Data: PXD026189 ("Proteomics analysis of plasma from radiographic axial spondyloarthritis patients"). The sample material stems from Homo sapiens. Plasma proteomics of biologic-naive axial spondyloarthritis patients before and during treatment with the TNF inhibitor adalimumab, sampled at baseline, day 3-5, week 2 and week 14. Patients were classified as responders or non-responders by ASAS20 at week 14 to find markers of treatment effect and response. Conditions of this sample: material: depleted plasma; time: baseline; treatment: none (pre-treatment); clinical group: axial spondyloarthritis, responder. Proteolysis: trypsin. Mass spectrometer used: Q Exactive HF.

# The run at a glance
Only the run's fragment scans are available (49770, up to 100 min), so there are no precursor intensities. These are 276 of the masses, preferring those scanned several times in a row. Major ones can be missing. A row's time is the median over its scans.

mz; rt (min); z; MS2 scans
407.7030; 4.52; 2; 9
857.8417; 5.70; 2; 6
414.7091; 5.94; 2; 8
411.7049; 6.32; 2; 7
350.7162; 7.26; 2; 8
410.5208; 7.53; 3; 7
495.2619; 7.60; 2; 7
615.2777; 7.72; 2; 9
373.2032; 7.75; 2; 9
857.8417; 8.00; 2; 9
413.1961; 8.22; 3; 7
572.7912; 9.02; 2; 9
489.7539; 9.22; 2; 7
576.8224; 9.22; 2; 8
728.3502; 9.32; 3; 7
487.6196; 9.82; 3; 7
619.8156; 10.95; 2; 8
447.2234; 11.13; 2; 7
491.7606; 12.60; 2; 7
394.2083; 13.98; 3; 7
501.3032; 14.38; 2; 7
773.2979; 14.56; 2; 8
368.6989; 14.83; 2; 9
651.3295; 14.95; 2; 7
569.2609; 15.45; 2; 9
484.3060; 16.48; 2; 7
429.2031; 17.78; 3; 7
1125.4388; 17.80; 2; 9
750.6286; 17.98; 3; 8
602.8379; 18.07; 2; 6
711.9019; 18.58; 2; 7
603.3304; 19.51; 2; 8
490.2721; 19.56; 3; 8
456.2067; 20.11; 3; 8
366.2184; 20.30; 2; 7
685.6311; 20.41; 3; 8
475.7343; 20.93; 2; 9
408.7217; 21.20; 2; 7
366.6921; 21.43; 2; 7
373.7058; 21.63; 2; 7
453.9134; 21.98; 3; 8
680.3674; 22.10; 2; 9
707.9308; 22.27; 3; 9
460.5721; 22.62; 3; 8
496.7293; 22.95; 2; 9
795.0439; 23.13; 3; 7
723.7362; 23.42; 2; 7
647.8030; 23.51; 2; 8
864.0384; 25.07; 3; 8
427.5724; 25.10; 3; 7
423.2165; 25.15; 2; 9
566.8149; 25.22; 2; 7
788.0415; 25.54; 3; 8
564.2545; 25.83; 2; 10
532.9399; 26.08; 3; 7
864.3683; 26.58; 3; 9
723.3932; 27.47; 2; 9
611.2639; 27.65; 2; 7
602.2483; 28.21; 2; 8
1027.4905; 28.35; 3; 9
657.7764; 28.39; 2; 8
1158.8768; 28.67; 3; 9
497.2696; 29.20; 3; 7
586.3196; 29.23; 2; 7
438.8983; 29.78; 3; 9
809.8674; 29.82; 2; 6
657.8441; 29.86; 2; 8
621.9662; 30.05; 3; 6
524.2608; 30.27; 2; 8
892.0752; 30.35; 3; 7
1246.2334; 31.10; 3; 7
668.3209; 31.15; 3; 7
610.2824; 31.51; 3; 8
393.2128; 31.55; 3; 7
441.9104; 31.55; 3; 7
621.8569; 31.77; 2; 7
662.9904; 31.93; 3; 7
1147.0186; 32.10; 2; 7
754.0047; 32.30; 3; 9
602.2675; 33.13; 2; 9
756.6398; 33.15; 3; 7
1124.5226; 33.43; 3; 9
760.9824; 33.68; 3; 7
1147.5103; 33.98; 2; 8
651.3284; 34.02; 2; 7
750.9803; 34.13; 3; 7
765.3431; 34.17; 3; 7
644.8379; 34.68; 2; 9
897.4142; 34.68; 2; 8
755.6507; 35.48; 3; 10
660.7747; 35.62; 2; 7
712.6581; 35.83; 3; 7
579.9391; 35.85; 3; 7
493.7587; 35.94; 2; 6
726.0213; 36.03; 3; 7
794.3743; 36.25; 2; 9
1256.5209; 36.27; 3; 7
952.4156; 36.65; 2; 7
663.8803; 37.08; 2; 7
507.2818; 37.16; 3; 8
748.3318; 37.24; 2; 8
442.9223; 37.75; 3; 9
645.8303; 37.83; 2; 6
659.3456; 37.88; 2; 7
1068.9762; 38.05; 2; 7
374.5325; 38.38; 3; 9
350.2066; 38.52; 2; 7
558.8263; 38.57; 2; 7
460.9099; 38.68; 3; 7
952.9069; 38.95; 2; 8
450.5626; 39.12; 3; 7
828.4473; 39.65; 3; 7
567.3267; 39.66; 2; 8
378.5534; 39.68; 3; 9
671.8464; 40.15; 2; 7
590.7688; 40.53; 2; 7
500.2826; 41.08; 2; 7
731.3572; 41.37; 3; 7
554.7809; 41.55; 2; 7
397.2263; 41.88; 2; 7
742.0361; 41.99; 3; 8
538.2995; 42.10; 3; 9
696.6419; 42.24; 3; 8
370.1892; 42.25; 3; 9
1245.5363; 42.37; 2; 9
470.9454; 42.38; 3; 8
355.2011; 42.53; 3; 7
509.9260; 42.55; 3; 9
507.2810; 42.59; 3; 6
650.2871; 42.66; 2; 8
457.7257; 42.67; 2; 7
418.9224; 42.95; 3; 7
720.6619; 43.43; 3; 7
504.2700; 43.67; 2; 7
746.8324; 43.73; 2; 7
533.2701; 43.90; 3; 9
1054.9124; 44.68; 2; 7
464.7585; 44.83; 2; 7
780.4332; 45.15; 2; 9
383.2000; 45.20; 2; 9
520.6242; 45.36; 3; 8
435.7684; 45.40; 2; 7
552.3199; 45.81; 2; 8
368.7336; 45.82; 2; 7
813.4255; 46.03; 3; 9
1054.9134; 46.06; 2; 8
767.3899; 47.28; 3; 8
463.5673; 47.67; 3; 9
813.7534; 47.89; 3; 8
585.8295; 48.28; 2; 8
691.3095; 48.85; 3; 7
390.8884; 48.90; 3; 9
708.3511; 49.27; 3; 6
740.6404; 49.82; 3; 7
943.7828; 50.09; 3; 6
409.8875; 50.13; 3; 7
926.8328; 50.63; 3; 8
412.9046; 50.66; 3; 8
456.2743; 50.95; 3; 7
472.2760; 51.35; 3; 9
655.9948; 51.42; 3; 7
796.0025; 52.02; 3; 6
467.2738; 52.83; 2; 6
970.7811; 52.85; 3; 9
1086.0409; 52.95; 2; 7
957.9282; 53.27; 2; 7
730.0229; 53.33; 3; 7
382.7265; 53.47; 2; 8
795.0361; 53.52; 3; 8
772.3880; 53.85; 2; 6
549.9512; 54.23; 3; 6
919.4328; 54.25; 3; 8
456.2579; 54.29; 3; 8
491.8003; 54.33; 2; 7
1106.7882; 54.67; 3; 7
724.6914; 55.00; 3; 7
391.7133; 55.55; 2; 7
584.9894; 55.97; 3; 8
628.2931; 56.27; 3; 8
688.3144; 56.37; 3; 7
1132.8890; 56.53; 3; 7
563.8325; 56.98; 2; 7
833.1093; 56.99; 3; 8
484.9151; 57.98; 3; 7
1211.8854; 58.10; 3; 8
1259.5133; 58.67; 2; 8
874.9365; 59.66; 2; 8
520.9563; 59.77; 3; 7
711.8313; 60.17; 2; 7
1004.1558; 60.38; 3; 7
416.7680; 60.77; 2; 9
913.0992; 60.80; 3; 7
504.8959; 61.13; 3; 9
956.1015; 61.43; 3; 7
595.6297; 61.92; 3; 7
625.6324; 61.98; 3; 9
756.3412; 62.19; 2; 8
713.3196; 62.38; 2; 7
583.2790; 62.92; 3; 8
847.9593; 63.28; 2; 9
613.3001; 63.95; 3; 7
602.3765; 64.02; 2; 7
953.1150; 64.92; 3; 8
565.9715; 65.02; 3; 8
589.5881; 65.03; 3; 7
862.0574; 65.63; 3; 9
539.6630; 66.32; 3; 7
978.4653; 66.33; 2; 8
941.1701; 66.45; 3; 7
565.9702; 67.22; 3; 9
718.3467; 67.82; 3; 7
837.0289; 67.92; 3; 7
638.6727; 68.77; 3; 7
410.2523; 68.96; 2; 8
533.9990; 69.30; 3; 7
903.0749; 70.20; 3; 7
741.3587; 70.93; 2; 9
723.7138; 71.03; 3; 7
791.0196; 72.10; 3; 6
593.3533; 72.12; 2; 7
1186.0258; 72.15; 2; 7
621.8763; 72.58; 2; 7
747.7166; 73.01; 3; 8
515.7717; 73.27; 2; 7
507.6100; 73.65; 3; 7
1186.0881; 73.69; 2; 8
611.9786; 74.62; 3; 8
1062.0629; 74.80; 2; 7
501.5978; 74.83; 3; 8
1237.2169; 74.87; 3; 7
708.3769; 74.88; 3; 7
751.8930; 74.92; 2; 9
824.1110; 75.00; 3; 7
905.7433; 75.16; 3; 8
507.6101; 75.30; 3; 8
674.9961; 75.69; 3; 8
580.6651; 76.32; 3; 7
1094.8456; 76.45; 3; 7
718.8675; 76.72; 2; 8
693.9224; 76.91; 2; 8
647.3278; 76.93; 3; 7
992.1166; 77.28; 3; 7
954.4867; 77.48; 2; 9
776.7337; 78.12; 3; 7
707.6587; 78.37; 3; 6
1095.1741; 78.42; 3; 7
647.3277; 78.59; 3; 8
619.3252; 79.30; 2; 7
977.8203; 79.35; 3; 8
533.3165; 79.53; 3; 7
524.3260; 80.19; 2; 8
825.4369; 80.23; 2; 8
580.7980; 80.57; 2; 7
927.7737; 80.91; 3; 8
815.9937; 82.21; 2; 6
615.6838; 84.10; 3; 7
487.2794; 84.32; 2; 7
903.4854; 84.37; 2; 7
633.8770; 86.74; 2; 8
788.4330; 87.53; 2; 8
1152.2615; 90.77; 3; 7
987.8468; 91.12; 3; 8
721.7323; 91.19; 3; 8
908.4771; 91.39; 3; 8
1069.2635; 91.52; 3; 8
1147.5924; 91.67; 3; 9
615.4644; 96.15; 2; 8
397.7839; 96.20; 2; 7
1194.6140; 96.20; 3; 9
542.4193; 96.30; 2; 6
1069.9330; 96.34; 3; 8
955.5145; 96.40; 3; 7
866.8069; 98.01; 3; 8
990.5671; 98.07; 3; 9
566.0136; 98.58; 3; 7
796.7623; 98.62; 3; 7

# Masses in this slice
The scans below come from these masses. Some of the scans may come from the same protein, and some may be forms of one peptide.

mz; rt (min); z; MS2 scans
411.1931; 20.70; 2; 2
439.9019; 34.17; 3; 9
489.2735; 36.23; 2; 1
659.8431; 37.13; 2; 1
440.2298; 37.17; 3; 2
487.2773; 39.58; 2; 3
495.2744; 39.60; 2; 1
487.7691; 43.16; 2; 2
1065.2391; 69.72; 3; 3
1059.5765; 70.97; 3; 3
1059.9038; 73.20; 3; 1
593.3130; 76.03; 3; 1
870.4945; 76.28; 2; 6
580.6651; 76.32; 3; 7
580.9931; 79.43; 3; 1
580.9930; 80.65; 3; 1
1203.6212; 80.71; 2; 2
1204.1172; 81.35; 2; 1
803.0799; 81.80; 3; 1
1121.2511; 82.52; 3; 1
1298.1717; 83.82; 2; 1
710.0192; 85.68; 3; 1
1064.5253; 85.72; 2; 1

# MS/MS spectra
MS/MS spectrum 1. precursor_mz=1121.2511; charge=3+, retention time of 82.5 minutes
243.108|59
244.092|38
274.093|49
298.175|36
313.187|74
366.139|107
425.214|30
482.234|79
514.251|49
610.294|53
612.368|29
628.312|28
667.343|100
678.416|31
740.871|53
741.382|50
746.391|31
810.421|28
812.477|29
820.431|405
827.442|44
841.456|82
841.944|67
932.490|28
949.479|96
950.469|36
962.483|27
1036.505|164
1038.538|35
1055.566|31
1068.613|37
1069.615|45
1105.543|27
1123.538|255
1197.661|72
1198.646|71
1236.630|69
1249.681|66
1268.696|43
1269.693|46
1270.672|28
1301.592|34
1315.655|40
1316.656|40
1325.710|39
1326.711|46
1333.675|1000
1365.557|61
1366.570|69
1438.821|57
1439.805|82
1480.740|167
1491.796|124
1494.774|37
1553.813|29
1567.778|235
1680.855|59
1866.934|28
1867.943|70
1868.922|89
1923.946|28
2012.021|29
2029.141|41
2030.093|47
Leading candidate: IAQWQSLKLEAGIN[+0.9840]QLSFPLSSEPIQGSYR
Confidence: 60%
Close rivals: IAQWQSLKLEAGINQ[+0.9840]LSFPLSSEPIQGSYR, probability 25%; IAQWQ[+0.9840]SLKLEAGINQLSFPLSSEPIQGSYR, probability 10%
These differ only in where the modification sits.
Marked peaks for the first candidate: y12 1333.675, y7 820.431, y10 1123.538, y14 1567.778, y13 1480.740, y9 1036.505, y12²⁺ 667.343, y8 949.479, b15²⁺ 841.456, y4 482.234, b3 313.187, b10 1197.661, y11 1236.630, y15 1680.855, b13 1438.821, y5 610.294, y13²⁺ 740.871, int. PLSSE 514.251, b12+i 1326.711, b11+i 1269.693, b9+i 1069.615, b7 827.442, b11 1268.696, y12-NH3 1316.656, y12-H2O 1315.655, b12 1325.710, int. N[+0.9840]Q 244.092, b9 1068.613, int. PLS 298.175, y19-H2O²⁺ 1038.538, y3 425.214, b18-NH3 2012.021, b14 1553.813, b17-H2O²⁺ 932.490, y17 1923.946, b7-NH3 810.421, y17²⁺ 962.483, y10-H2O 1105.543

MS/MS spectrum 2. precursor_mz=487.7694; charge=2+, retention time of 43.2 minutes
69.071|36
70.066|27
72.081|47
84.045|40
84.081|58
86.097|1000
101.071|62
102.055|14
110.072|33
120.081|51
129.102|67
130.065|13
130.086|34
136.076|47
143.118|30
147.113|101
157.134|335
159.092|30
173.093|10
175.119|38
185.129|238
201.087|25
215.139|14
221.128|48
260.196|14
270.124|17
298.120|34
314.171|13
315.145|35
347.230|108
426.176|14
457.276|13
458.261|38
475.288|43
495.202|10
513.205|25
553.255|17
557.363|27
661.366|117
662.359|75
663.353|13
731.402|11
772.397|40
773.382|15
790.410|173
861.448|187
Leading candidate: IAQ[+0.9840]WQSLK
Confidence: 99%
Marked peaks: imm. L/I 86.097, a2 157.134, b2 185.129, y7 861.448, y6 790.410, y5 661.366, y3 347.230, y1 147.113, y1-H2O 129.102, imm. Q 101.071, imm. K-NH3 84.081, y4 475.288, imm. Q-NH3 84.045, y6-H2O 772.397, y4-NH3 458.261, int. WQ 315.145, y1-NH3 130.086, imm. W 159.092, int. AQ[+0.9840] 201.087, y6-NH3 773.382, y2 260.196, b3 314.171, y4-H2O 457.276, int. AQ[+0.9840]-CO 173.093

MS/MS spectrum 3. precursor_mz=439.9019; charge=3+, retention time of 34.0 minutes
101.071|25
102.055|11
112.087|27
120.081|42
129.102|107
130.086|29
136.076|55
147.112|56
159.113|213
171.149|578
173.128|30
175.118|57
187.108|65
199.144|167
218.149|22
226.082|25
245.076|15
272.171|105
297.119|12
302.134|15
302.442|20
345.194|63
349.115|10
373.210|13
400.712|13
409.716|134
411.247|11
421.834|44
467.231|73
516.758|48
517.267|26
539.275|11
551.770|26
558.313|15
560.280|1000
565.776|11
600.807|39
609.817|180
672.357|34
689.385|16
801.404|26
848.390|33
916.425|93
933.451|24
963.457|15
Leading candidate: VVSVDENFRPR
Confidence: 99%
Marked peaks: y9²⁺ 560.280, a2 171.149, int. VS-CO 159.113, y10²⁺ 609.817, b2 199.144, y6²⁺ 409.716, y2 272.171, y7-NH3 916.425, y7²⁺ 467.231, int. VS 187.108, y5²⁺ 345.194, y1 175.118, y8²⁺ 516.758, imm. F 120.081, y10-H2O²⁺ 600.807, y5-NH3 672.357, imm. R-NH3 112.087, y9-NH3²⁺ 551.770, y6-NH3 801.404, y7 933.451, y5 689.385, int. DE 245.076, int. SVD 302.134, y4-NH3 558.313, y6-H2O²⁺ 400.712, y3-NH3 411.247, imm. E 102.055

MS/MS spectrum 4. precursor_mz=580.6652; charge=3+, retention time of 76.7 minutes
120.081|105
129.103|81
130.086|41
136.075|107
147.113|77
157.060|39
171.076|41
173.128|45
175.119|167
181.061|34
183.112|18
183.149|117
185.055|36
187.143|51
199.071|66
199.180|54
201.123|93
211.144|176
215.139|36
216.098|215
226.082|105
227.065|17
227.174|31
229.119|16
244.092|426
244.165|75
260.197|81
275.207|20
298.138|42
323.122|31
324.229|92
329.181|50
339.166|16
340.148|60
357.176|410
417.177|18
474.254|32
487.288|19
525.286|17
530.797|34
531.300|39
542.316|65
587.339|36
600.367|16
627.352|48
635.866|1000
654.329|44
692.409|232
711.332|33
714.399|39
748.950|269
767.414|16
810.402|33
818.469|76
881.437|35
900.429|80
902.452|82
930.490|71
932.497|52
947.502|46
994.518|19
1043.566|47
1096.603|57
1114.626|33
Leading candidate: NELIPLIYLENPRR
Confidence: 99%
Marked peaks: y10²⁺ 635.866, b2 244.092, b3 357.176, y12²⁺ 748.950, y11²⁺ 692.409, a2 216.098, int. IP 211.144, y1 175.119, int. IP-CO 183.149, imm. Y 136.075, b2-H2O 226.082, int. LIP 324.229, y4 542.316, b3-NH3 340.148, int. LI-CO 199.180, a3 329.181, y10-NH3²⁺ 627.352, y8-NH3 1043.566, y7 947.502, y5-NH3 654.329, y8²⁺+i 531.300, y9²⁺ 587.339, y8²⁺ 530.797, y7²⁺ 474.254, int. LI 227.174, int. PLIY 487.288, y4-NH3 525.286, b2-NH3 227.065, y6-NH3 767.414, b3-H2O 339.166

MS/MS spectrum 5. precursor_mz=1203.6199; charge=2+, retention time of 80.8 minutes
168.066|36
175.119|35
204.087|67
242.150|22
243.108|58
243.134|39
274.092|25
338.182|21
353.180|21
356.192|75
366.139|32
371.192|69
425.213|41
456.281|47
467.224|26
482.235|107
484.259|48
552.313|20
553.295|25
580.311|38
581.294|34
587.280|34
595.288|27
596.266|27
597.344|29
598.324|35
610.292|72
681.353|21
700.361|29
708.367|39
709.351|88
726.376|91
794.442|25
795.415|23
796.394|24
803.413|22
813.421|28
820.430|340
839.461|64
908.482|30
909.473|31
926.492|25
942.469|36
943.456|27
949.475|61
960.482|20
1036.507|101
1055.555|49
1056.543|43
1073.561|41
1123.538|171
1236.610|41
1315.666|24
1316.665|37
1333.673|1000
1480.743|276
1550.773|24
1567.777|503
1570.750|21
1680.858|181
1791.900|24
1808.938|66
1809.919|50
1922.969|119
Leading candidate: LEAGINQLSFPLSSEPIQGSYR
Confidence: 99%
Marked peaks: y12 1333.673, y14 1567.777, y7 820.430, y13 1480.743, y15 1680.858, y10 1123.538, y17 1922.969, y4 482.235, y9 1036.507, b7 726.376, b7-NH3 709.351, int. INQ 356.192, y5 610.292, b4 371.192, b8 839.461, y8 949.475, int. NQ 243.108, b10-H2O 1055.555, b10-NH3 1056.543, y3 425.213, y11 1236.610, b10 1073.561, b2 243.134, b7-H2O 708.367, b6-H2O 580.311, y12-H2O+i 1316.665, b6 598.324, y1 175.119, b6-NH3 581.294, b9-NH3 909.473, b9-H2O 908.482, b9 926.492, y16-NH3 1791.900, y12-H2O 1315.666, int. QL 242.150, b4-H2O 353.180, y2 338.182

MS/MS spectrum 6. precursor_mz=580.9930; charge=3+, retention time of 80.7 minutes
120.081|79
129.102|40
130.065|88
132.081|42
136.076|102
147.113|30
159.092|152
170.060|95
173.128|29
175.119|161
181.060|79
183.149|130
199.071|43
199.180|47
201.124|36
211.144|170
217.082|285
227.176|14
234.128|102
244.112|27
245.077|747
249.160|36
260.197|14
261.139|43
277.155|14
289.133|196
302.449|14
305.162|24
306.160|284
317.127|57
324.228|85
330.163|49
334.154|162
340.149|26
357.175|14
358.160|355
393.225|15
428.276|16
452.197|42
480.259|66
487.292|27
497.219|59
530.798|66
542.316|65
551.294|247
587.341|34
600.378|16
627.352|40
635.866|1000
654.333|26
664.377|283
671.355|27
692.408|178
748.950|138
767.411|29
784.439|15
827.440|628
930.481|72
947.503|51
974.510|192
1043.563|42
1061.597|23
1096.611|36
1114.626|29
Relative to scan 4, this peptide measures about 0.98 Da heavier. Recurring here: that scan's y1, y4, y7, y8²⁺, y9²⁺, y10²⁺, y11²⁺ and y12²⁺. Shifted by that mass: scan 4's b2 to 245.077, b3 to 358.160.
Leading candidate: N[+0.9840]ELIPLIYLENPRR
Confidence: 98%
Marked peaks: y10²⁺ 635.866, b2 245.077, b3 358.160, a2 217.082, y11²⁺ 692.408, int. IP 211.144, y1 175.119, y12²⁺ 748.950, int. IP-CO 183.149, imm. Y 136.076, int. LIP 324.228, y7-NH3 930.481, y8²⁺ 530.798, y4 542.316, y7 947.503, a3 330.163, int. LI-CO 199.180, y8-NH3 1043.563, y10-NH3²⁺ 627.352, int. IY-CO 249.160, y9²⁺ 587.341, y6-NH3 767.411, int. PLIY 487.292, y5 671.355, y5-NH3 654.333, b3-H2O 340.149, y3 428.276, int. PLIYL 600.378, y6 784.439, int. IY 277.155, int. LEN 357.175, int. LI 227.176

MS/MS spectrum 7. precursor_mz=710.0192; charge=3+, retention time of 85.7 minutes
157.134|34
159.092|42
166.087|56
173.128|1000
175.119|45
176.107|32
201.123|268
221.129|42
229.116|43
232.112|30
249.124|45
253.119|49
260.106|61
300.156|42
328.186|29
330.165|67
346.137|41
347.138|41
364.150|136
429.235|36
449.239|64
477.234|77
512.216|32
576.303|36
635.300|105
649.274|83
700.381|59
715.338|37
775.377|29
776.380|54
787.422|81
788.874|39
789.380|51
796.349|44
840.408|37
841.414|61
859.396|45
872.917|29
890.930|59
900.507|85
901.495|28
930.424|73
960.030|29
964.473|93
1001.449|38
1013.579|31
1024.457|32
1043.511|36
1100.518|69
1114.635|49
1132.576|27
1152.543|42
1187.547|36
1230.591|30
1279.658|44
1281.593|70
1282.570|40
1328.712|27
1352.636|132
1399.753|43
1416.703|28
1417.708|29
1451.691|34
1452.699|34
Leading candidate: SLFTDLVAEKDLFHC[+57.0215]VSF
Confidence: 99%
Marked peaks: a2 173.128, b2 201.123, int. FTD 364.150, y11 1352.636, y16²⁺ 964.473, y5 649.274, int. LFTD 477.234, y10 1281.593, int. TDL 330.165, b4 449.239, int. C[+57.0215]V 260.106, y15²⁺ 890.930, y1 166.087, y2 253.119, int. FT 249.124, y6 796.349, int. DL 229.116, int. VAE 300.156, y9 1152.543, int. FT-CO 221.129, int. C[+57.0215]VS 347.138, int. FTD-H2O 346.137, y14²⁺ 840.408, int. TDLV 429.235, y12+i 1452.699, y12 1451.691, y4 512.216, y8 1024.457, int. C[+57.0215]V-CO 232.112, int. DLV 328.186

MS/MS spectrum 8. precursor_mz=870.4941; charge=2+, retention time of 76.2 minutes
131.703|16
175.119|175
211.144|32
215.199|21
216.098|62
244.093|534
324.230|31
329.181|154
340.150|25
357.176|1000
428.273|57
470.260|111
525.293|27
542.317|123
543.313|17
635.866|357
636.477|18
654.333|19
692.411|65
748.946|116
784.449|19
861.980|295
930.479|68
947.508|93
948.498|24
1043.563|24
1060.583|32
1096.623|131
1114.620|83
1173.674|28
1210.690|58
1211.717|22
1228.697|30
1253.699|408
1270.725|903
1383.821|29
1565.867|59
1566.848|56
Same neutral mass as scan 4, in a different charge state and at about the same time. Shared peaks include scan 4's b2, b3, y1, y4, y7, y10²⁺, y11²⁺ and y12²⁺.
Leading candidate: NELIPLIYLENPRR
Confidence: 99%
Marked peaks: b3 357.176, y10 1270.725, b2 244.093, y10-NH3 1253.699, y10²⁺ 635.866, parent-NH3²⁺ 861.980, y1 175.119, a3 329.181, y4 542.317, y12²⁺ 748.946, b4 470.260, y7 947.508, y7-NH3 930.479, y11²⁺ 692.411, a2 216.098, b13 1565.867, y3 428.273, y8 1060.583, int. IP 211.144, int. LIP 324.230, y11 1383.821, y9 1173.674, y4-NH3 525.293, b3-NH3 340.150, y8-NH3 1043.563, y5-NH3 654.333, y6 784.449

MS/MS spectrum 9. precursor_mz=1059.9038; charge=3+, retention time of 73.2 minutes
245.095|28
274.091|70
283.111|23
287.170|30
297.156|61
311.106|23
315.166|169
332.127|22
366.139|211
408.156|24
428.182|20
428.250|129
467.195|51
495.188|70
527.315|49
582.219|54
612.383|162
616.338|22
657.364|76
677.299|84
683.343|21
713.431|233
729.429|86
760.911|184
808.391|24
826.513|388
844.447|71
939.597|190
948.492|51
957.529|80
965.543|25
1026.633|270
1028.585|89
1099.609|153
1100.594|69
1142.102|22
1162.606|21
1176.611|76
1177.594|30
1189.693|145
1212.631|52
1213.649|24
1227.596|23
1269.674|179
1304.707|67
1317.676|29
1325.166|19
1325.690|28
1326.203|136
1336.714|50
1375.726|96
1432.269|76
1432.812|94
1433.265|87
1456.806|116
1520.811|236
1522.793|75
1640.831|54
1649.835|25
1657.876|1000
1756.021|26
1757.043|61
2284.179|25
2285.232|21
Leading candidate: NTVLVLNTQSLVFVQ[+0.9840]TDKPMYKPGQTVR
Confidence: 90%
Marked peaks: y13 1520.811, y13²⁺ 760.911, y22²⁺ 1269.674, b3 315.166, y23²⁺ 1326.203, b4 428.250, y24²⁺ 1375.726, y10 1176.611, y25²⁺ 1432.269, y6 657.364, y11 1304.707, b3-H2O 297.156, y21²⁺ 1212.631, y16²⁺ 948.492, b5 527.315, a3 287.170, y23-NH3²⁺ 1317.676, b9-H2O 965.543, y14 1649.835

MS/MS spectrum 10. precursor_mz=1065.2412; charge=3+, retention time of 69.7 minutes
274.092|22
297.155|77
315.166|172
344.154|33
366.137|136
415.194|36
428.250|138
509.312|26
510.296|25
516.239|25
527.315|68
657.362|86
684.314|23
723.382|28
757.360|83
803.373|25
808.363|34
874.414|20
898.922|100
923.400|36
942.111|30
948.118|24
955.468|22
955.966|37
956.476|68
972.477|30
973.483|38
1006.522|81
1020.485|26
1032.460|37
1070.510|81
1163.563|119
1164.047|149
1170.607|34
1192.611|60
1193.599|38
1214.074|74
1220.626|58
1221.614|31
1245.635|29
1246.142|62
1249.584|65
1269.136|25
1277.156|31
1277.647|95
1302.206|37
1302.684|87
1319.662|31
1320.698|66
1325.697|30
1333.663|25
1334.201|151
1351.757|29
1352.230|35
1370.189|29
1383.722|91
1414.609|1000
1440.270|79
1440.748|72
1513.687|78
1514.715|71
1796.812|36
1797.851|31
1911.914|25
Compared with scan 9, this peptide measures about 16.01 Da heavier. The peaks in common include scan 9's b3, b4, b5 and y6. Moved by the same mass, divided by the ion's charge: that scan's y10 to 1192.611, y11 to 1320.698, y21²⁺ to 1220.626, y23²⁺ to 1334.201, y24²⁺ to 1383.722.
Leading candidate: NTVLVLNTQSLVFVQ[+0.9840]TDKPM[+15.9949]YKPGQTVR
Confidence: 75%
Close rivals: NTVLVLNTQ[+0.9840]SLVFVQTDKPM[+15.9949]YKPGQTVR, probability 5%; none of these, probability 20%
These differ only in where the modification sits.
Marked peaks for the first candidate: b3 315.166, y23²⁺ 1334.201, b4 428.250, y22²⁺ 1277.647, y24²⁺ 1383.722, y11-H2O 1302.684, y6 657.362, y25²⁺ 1440.270, b3-H2O 297.155, y16²⁺ 956.476, b5 527.315, y11 1320.698, y10 1192.611, y21²⁺ 1220.626, int. NTQ 344.154, y23-NH3²⁺ 1325.697, b5-H2O 509.312, y22-NH3²⁺ 1269.136, b5-NH3 510.296

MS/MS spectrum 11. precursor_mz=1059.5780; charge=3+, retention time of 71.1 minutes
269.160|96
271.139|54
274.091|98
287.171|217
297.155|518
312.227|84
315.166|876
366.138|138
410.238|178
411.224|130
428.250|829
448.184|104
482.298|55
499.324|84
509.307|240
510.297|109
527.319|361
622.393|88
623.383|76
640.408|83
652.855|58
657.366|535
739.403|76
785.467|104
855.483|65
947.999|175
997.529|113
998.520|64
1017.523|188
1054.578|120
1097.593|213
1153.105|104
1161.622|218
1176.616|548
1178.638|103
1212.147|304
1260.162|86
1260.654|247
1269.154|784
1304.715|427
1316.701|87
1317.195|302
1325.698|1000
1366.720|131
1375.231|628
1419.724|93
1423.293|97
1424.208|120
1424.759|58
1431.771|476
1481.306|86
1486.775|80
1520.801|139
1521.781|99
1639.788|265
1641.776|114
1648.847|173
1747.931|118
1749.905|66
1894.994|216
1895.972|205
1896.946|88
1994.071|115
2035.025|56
Relative to scan 9, this peptide measures about 0.98 Da lighter. Shared peaks include that scan's b3, b4, b5, y6, y10, y11 and y13. Shifted by that mass, divided by the ion's charge: that scan's y14 to 1648.847, y16²⁺ to 947.999, y21²⁺ to 1212.147, y23²⁺ to 1325.698, y24²⁺ to 1375.231.
Leading candidate: NTVLVLNTQSLVFVQTDKPMYKPGQTVR
Confidence: 99%
Marked peaks: y23²⁺ 1325.698, b3 315.166, b4 428.250, y22²⁺ 1269.154, y24²⁺ 1375.231, y10 1176.616, y6 657.366, b3-H2O 297.155, y25²⁺ 1431.771, y11 1304.715, b5 527.319, y21²⁺ 1212.147, y23-NH3²⁺ 1317.195, y22-NH3²⁺ 1260.654, b5-H2O 509.307, y20²⁺ 1161.622, a3 287.171, y16 1894.994, y19²⁺ 1097.593, b4-H2O 410.238, y16²⁺ 947.999, y14 1648.847, y13 1520.801, y24-NH3²⁺ 1366.720, b4-NH3 411.224, y15 1747.931, y17 1994.071, y17²⁺ 997.529, b5-NH3 510.297, y7 785.467, y20-NH3²⁺ 1153.105, y25-NH3²⁺ 1423.293, y12 1419.724, b6-H2O 622.393, y23-H2O²⁺ 1316.701, y22-H2O²⁺ 1260.162, y26²⁺ 1481.306, a5 499.324, int. VLV 312.227, b6 640.408, b6-NH3 623.383, b8 855.483, y11²⁺ 652.855

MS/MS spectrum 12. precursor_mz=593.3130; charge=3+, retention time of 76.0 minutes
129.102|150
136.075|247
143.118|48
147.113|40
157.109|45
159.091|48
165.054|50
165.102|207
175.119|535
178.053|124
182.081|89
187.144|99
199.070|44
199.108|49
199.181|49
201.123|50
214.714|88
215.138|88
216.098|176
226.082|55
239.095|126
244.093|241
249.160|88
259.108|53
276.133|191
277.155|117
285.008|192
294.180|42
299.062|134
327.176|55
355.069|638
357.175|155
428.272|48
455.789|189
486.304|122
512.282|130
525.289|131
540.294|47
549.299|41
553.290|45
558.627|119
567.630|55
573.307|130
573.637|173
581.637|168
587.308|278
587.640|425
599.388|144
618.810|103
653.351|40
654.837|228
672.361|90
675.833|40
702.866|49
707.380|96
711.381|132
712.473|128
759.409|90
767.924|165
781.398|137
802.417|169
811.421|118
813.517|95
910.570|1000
Leading candidate: NELIPLIYLENPRR with a calcium ion in place of two protons (+37.947 Da); the site is not settled
Confidence: 40%
Close rivals: none of these, probability 60%
Marked peaks: y1 175.119, parent-NH3³⁺ 587.640, parent-H2O³⁺ 587.308, imm. Y 136.075, b2 244.093, y10²⁺ 654.837, a2 216.098, b13²⁺ 802.417, y12²⁺ 767.924, b3 357.175, y11²⁺ 711.381, y4-NH3 525.289, y12³⁺ 512.282, y12-NH3²⁺ 759.409, b2-H2O 226.082, y11-NH3²⁺ 702.866, y3 428.272, y1-H2O 157.109, b5-H2O 549.299

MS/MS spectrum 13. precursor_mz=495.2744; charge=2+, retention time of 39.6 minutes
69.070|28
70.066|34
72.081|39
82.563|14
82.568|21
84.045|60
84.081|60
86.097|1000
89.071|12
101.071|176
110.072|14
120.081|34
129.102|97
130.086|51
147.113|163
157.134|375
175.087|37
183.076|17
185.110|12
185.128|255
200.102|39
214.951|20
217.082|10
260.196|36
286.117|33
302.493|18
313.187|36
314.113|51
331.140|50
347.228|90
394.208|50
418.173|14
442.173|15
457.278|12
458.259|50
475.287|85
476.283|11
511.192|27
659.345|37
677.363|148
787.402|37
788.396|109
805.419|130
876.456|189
Relative to scan 2, the neutral mass is about 15.01 Da heavier. Recurring here: that scan's b2, y1, y2, y3 and y4. Shifted by that mass: that scan's y6 to 805.419, y7 to 876.456.
Leading candidate: IAQW[+15.9949]QSLK
Confidence: 90%
Marked peaks: imm. L/I 86.097, a2 157.134, b2 185.128, y7 876.456, imm. Q 101.071, y1 147.113, y5 677.363, y6 805.419, y6-NH3 788.396, y1-H2O 129.102, y3 347.228, y4 475.287, imm. Q-NH3 84.045, imm. K-NH3 84.081, y1-NH3 130.086, y6-H2O²⁺ 394.208, int. QW[+15.9949] 331.140, y4-NH3 458.259, int. AQ 200.102, y6-H2O 787.402, y5-H2O 659.345, y2 260.196, b3 313.187, int. W[+15.9949]QS 418.173, y4-H2O 457.278

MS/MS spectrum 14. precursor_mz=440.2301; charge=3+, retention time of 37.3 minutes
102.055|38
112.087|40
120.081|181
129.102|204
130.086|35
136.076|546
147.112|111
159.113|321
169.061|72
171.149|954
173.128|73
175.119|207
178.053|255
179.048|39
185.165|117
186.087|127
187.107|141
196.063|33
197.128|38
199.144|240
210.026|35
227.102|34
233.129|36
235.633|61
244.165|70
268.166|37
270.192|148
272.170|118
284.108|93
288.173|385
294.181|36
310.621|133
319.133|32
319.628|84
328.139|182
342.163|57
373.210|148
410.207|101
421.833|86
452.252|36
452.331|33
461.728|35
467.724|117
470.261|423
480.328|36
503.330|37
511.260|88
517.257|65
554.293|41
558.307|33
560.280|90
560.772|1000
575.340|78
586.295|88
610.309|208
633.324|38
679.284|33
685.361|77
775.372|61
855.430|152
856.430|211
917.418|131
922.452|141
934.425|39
Relative to scan 3, the neutral mass is about 0.98 Da heavier. Recurring here: scan 3's b2, y1 and y2. Shifted by that mass, divided by the ion's charge: scan 3's y6²⁺ to 410.207, y7 to 934.425, y7²⁺ to 467.724, y8²⁺ to 517.257, y9²⁺ to 560.772.
Leading candidate: VVSVDEN[+0.9840]FRPR
Confidence: 99%
Marked peaks: y9²⁺ 560.772, a2 171.149, y4²⁺ 288.173, int. VS-CO 159.113, b2 199.144, y10²⁺ 610.309, y1 175.119, imm. F 120.081, int. VS 187.107, y7-NH3 917.418, y2 272.170, y7²⁺ 467.724, y6²⁺ 410.207, y4 575.340, y8²⁺ 517.257, imm. R-NH3 112.087, y7 934.425, imm. E 102.055, b3-H2O 268.166, y4-NH3 558.307

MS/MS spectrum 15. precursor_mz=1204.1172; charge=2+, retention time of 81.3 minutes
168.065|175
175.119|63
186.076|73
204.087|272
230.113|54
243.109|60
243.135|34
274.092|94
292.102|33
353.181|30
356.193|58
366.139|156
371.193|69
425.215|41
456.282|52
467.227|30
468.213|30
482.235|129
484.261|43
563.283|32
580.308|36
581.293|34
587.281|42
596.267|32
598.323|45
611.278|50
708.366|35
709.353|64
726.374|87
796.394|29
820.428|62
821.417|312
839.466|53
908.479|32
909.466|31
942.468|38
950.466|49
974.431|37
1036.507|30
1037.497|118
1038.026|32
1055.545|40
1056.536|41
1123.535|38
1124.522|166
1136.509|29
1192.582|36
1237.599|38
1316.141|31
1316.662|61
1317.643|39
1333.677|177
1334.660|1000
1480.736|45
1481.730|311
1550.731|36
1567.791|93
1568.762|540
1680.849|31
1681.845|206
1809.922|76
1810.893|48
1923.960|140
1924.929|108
Against scan 5, the neutral mass is about 0.99 Da heavier. Recurring here: scan 5's b2, b4, b6, b7, b8, y1, y3 and y4. Moved by the same mass: that scan's y5 to 611.278, y7 to 821.417, y8 to 950.466, y9 to 1037.497, y10 to 1124.522.
Leading candidate: LEAGINQLSFPLSSEPIQ[+0.9840]GSYR
Confidence: 99%
Marked peaks: y12 1334.660, y14 1568.762, y7 821.417, y13 1481.730, y15 1681.845, y10 1124.522, y17 1923.960, y4 482.235, y9 1037.497, b7 726.374, y16 1809.922, b4 371.193, b7-NH3 709.353, y1 175.119, y12-H2O 1316.662, int. NQ 243.109, int. INQ 356.193, b8 839.466, y5 611.278, y8 950.466, b6 598.323, y3 425.215, b10-NH3 1056.536, b10-H2O 1055.545, y12-NH3 1317.643, y11 1237.599, y14-H2O 1550.731, b6-H2O 580.308, b7-H2O 708.366, b2 243.135, b6-NH3 581.293, b9-H2O 908.479, b9-NH3 909.466, b4-H2O 353.181

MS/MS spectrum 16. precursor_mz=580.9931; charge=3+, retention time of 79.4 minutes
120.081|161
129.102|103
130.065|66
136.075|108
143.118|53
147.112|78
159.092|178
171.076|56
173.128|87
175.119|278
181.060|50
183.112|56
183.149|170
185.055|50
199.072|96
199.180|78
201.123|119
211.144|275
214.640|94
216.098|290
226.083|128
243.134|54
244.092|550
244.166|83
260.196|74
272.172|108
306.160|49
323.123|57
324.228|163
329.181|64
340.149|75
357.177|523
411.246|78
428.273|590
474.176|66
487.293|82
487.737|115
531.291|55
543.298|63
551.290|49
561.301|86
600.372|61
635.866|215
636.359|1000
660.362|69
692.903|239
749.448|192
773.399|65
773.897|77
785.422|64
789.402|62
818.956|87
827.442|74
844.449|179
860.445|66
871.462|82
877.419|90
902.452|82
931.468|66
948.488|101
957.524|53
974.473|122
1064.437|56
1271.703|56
Against scan 4, the neutral mass is about 0.98 Da heavier. Recurring here: that scan's b2, b3 and y1. Shifted by that mass, divided by the ion's charge: that scan's y4 to 543.298, y7 to 948.488, y8²⁺ to 531.291, y10²⁺ to 636.359, y11²⁺ to 692.903.
Leading candidate: NELIPLIYLEN[+0.9840]PRR
Confidence: 99%
Marked peaks: y10²⁺ 636.359, y3 428.273, b2 244.092, b3 357.177, a2 216.098, y1 175.119, int. IP 211.144, y11²⁺ 692.903, y12²⁺ 749.448, int. IP-CO 183.149, int. LIP 324.228, b2-H2O 226.083, imm. Y 136.075, y7 948.488, y3²⁺ 214.640, int. PLIY 487.293, y3-NH3 411.246, b3-NH3 340.149, y7-NH3 931.468, a3 329.181, y6 785.422, y4 543.298, int. PLIYL 600.372, y10 1271.703, y8²⁺ 531.291, int. EL 243.134

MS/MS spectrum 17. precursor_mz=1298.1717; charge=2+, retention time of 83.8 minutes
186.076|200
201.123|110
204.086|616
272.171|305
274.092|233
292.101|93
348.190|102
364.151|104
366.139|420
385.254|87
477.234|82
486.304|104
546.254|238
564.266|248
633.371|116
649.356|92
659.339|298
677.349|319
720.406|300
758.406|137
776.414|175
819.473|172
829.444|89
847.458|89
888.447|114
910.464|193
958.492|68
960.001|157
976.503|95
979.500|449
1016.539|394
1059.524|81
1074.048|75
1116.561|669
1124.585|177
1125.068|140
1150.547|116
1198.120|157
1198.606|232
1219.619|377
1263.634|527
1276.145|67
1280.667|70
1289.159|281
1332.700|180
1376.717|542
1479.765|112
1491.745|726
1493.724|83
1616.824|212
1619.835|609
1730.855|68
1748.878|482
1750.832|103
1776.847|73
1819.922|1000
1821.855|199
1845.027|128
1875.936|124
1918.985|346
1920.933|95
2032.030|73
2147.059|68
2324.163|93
Compared with scan 7, the neutral mass is about 467.29 Da heavier. Recurring here: that scan's b2. Moved by the same mass: that scan's y1 to 633.371 (y5 here), y2 to 720.406 (y6 here), y4 to 979.500 (y8 here), y5 to 1116.561 (y9 here), y6 to 1263.634 (y10 here).
Leading candidate: SLFTDLVAEKDLFHC[+57.0215]VSFTLPR
Confidence: 99%
Marked peaks: y15 1819.922, y12 1491.745, y9 1116.561, y13 1619.835, y11 1376.717, y10 1263.634, y14 1748.878, y8 979.500, y17²⁺ 1016.539, b11 1219.619, y16 1918.985, b6 677.349, y2 272.171, y6 720.406, b6-H2O 659.339, parent-H2O²⁺ 1289.159, b5 564.266, b5-H2O 546.254, b14 1616.824, y15²⁺ 910.464, b12 1332.700, y19²⁺ 1124.585, b7 776.414, y7 819.473, y20²⁺ 1198.120, y16²⁺ 960.001, b7-H2O 758.406, b16 1875.936, y5 633.371, b13 1479.765, b2 201.123, int. FTD 364.151, y4 486.304, b3 348.190, b9 976.503, b20 2324.163, a6 649.356, b8-H2O 829.444, b8 847.458, y3 385.254, int. LFTD 477.234, y18²⁺ 1074.048, b15 1776.847, y14-H2O 1730.855, b9-H2O 958.492, y18 2147.059

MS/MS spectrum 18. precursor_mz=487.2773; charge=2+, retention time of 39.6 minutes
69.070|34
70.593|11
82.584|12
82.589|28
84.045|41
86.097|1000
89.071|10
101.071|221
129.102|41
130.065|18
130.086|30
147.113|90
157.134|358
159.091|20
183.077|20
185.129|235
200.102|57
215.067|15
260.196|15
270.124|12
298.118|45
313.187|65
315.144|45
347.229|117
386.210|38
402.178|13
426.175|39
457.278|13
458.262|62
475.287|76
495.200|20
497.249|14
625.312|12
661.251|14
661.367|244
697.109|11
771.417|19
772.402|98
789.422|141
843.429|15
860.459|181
Compared with scan 2, this peptide measures about 0.98 Da lighter. The peaks in common include that scan's b2, y1, y2, y3, y4 and y5. Moved by the same mass: scan 2's b3 to 313.187, y6 to 789.422, y7 to 860.459.
Leading candidate: IAQWQSLK
Confidence: 99%
Marked peaks: imm. L/I 86.097, a2 157.134, y5 661.367, b2 185.129, imm. Q 101.071, y7 860.459, y6 789.422, y3 347.229, y6-NH3 772.402, y1 147.113, y4 475.287, b3 313.187, y4-NH3 458.262, int. AQ 200.102, int. QW 315.144, imm. Q-NH3 84.045, y1-H2O 129.102, y6-H2O²⁺ 386.210, y1-NH3 130.086, imm. W 159.091, y6-H2O 771.417, y2 260.196, y7-NH3 843.429, int. WQS 402.178, y4-H2O 457.278

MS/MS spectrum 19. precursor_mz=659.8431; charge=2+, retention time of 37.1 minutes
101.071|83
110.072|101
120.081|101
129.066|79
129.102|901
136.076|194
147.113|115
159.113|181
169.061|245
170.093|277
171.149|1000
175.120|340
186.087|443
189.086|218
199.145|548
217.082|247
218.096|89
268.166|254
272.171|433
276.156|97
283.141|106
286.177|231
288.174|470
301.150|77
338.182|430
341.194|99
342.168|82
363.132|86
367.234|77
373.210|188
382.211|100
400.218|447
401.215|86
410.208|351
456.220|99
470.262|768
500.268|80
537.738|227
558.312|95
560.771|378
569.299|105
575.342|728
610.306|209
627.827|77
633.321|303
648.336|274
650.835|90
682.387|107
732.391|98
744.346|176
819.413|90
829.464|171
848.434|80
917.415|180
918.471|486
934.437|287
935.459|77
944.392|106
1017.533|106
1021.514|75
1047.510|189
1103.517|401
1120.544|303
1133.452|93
The same neutral mass as scan 14, in a different charge state and at about the same time. Recurring here: that scan's b2, y1, y2, y4, y6²⁺, y7, y9²⁺ and y10²⁺.
Leading candidate: VVSVDEN[+0.9840]FRPR
Confidence: 99%
Marked peaks: a2 171.149, y4 575.342, b2 199.145, y2 272.171, y9-NH3 1103.517, y9²⁺ 560.771, y6²⁺ 410.208, y1 175.120, y9 1120.544, y7 934.437, b3-H2O 268.166, b3 286.177, y10²⁺ 610.306, b9 1047.510, y7-NH3 917.415, b7 744.346, imm. F 120.081, y4-NH3 558.312, parent-H2O²⁺ 650.835, y6 819.413, b5 500.268, b4-H2O 367.234

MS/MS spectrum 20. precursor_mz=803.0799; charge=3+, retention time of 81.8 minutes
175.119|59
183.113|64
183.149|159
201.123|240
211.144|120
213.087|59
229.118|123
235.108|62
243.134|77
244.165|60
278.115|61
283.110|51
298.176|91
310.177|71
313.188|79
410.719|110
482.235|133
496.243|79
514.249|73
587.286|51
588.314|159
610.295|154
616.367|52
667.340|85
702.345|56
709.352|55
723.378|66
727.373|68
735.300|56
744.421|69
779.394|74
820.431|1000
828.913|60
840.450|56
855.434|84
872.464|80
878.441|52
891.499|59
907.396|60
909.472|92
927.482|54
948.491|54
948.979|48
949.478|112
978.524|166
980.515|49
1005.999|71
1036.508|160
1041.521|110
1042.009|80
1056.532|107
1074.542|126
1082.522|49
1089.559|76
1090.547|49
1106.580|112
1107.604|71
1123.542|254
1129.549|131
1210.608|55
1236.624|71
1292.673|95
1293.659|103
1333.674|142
Leading candidate: LEAGIN[+0.9840]QLSFPLSSEPIQGSYR
Confidence: 50%
Close rivals: LEAGINQ[+0.9840]LSFPLSSEPIQGSYR, probability 45%
These differ only in where the modification sits.
Marked peaks for the first candidate: y7 820.431, y10 1123.542, int. LS 201.123, y9 1036.508, int. PL-CO 183.149, y5 610.295, y12 1333.674, y4 482.235, b10 1074.542, int. IN[+0.9840] 229.118, int. PL 211.144, y8 949.478, y7²⁺ 410.719, b10-H2O 1056.532, b9-H2O 909.472, int. PLS 298.176, y12²⁺ 667.340, b2 243.134, int. PLSSE 514.249, y11 1236.624, y6 723.378, int. LS-H2O 183.113, int. SF 235.108, y1 175.119, b8 840.450, b7-H2O 709.352, b9 927.482

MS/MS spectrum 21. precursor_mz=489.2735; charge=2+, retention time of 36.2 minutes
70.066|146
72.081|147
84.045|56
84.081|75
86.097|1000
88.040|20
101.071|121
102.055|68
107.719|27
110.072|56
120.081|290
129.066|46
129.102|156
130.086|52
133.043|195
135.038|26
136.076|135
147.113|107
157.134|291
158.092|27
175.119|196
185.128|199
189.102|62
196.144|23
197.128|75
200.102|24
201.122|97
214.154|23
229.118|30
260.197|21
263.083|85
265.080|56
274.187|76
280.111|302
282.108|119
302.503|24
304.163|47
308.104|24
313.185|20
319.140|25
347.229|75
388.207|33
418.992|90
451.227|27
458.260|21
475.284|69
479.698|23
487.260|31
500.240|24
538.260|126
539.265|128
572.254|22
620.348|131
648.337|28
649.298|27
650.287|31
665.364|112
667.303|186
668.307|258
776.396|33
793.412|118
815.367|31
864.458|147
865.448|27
Relative to scan 18, this peptide measures about 3.99 Da heavier. Recurring here: scan 18's b2, b3, y1, y2, y3 and y4. Shifted by that mass: that scan's y5 to 665.364, y6 to 793.412, y7 to 864.458.
Leading candidate: IAQW[+3.9949]QSLK
Confidence: 90%
Marked peaks: imm. L/I 86.097, a2 157.134, b2 185.128, y1-H2O 129.102, y7 864.458, imm. Q 101.071, y6 793.412, y5 665.364, y1 147.113, y3 347.229, imm. K-NH3 84.081, y4 475.284, imm. Q-NH3 84.045, y1-NH3 130.086, y6-H2O²⁺ 388.207, y6-NH3 776.396, y5-NH3 648.337, y2 260.197, y4-NH3 458.260, b3 313.185

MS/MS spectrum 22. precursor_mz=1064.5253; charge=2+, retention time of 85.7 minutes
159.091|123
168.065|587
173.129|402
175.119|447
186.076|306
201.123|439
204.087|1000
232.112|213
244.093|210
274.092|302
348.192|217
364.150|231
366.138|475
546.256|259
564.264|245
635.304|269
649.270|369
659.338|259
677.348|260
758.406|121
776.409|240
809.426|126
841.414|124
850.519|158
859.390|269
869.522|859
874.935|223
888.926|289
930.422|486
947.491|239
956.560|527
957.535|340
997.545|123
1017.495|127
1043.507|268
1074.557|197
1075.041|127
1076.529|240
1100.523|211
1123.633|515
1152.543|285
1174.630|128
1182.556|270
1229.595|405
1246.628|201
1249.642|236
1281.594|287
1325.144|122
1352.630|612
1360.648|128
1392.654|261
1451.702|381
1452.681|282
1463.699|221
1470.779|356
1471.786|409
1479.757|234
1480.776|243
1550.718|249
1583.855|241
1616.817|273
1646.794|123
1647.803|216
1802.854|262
The same neutral mass as scan 7, in a different charge state and at about the same time. Recurring here: that scan's b2, y5, y9, y10, y11 and y12.
Leading candidate: SLFTDLVAEKDLFHC[+57.0215]VSF
Confidence: 99%
Marked peaks: y11 1352.630, b2 201.123, a2 173.129, y12 1451.702, y5 649.270, b15²⁺ 888.926, y10 1281.594, y9 1152.543, b14 1616.817, b6 677.348, b6-H2O 659.338, b5-H2O 546.256, b5 564.264, b7 776.409, b13 1479.757, int. FTD 364.150, b3 348.192, b7-H2O 758.406

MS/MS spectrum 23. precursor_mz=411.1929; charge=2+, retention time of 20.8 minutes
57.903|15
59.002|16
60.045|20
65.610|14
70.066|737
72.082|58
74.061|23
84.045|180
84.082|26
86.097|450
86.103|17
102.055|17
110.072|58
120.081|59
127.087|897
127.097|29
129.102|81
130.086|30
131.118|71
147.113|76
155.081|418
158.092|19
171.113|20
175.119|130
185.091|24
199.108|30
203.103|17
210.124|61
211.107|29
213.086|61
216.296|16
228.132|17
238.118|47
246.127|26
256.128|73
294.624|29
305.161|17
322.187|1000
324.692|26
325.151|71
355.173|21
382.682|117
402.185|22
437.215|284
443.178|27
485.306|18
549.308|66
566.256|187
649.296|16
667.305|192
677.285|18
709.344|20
Leading candidate: GPTQ[+0.9840]DFR
Confidence: 99%
Marked peaks: y2 322.187, a2 127.087, imm. P 70.066, b2 155.081, y3 437.215, y5 667.305, y4 566.256, y1 175.119, y6²⁺ 382.682, b3 256.128, y5-H2O²⁺ 325.151, imm. F 120.081, b3-H2O 238.118, int. PT 199.108, int. PTQ[+0.9840]D 443.178, imm. T 74.061, parent-H2O²⁺ 402.185, int. PT-CO 171.113, y1-NH3 158.092, a3 228.132, y2-NH3 305.161, y5-H2O 649.296

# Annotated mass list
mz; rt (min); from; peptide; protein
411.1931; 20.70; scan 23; GPTQ[+0.9840]DFR; PZP
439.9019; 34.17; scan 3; VVSVDENFRPR; PZP
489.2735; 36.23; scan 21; IAQW[+3.9949]QSLK; PZP
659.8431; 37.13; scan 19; VVSVDEN[+0.9840]FRPR; PZP
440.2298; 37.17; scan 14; VVSVDEN[+0.9840]FRPR; PZP
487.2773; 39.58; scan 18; IAQWQSLK; PZP
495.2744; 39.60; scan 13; IAQW[+15.9949]QSLK; PZP
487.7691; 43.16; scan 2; IAQ[+0.9840]WQSLK; PZP
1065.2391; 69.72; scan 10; NTVLVLNTQSLVFVQ[+0.9840]TDKPM[+15.9949]YKPGQTVR (uncertain); PZP, if the peptide is right
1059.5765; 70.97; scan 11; NTVLVLNTQSLVFVQTDKPMYKPGQTVR; PZP
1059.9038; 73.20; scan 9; NTVLVLNTQSLVFVQ[+0.9840]TDKPMYKPGQTVR; PZP
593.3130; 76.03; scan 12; NELIPLIYLENPRR with a calcium ion in place of two protons (+37.947 Da); the site is not settled (only a guess); PZP, if the peptide is right
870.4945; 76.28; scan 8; NELIPLIYLENPRR; PZP
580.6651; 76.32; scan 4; NELIPLIYLENPRR; PZP
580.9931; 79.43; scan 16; NELIPLIYLEN[+0.9840]PRR; PZP
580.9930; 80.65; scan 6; N[+0.9840]ELIPLIYLENPRR; PZP
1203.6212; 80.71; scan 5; LEAGINQLSFPLSSEPIQGSYR; PZP
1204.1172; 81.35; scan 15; LEAGINQLSFPLSSEPIQ[+0.9840]GSYR; PZP
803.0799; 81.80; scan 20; LEAGIN[+0.9840]QLSFPLSSEPIQGSYR (site uncertain); PZP
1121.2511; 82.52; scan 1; IAQWQSLKLEAGIN[+0.9840]QLSFPLSSEPIQGSYR (site uncertain); PZP
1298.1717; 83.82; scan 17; SLFTDLVAEKDLFHC[+57.0215]VSFTLPR; PZP
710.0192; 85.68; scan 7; SLFTDLVAEKDLFHC[+57.0215]VSF; PZP
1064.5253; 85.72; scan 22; SLFTDLVAEKDLFHC[+57.0215]VSF; PZP

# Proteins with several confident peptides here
- Scans 1, 2, 3, 4, 5, 6, 7, 8, 9, 11, 13, 14, 15, 16, 17, 18, 19, 20, 21, 22 and 23: 9 peptides of Pregnancy zone protein (PZP, P20742). These scans cover residues 71-92, 108-114, 117-144, 147-171 and 174-203 of its 1482 residues. Scans 10 and 12 may belong here too.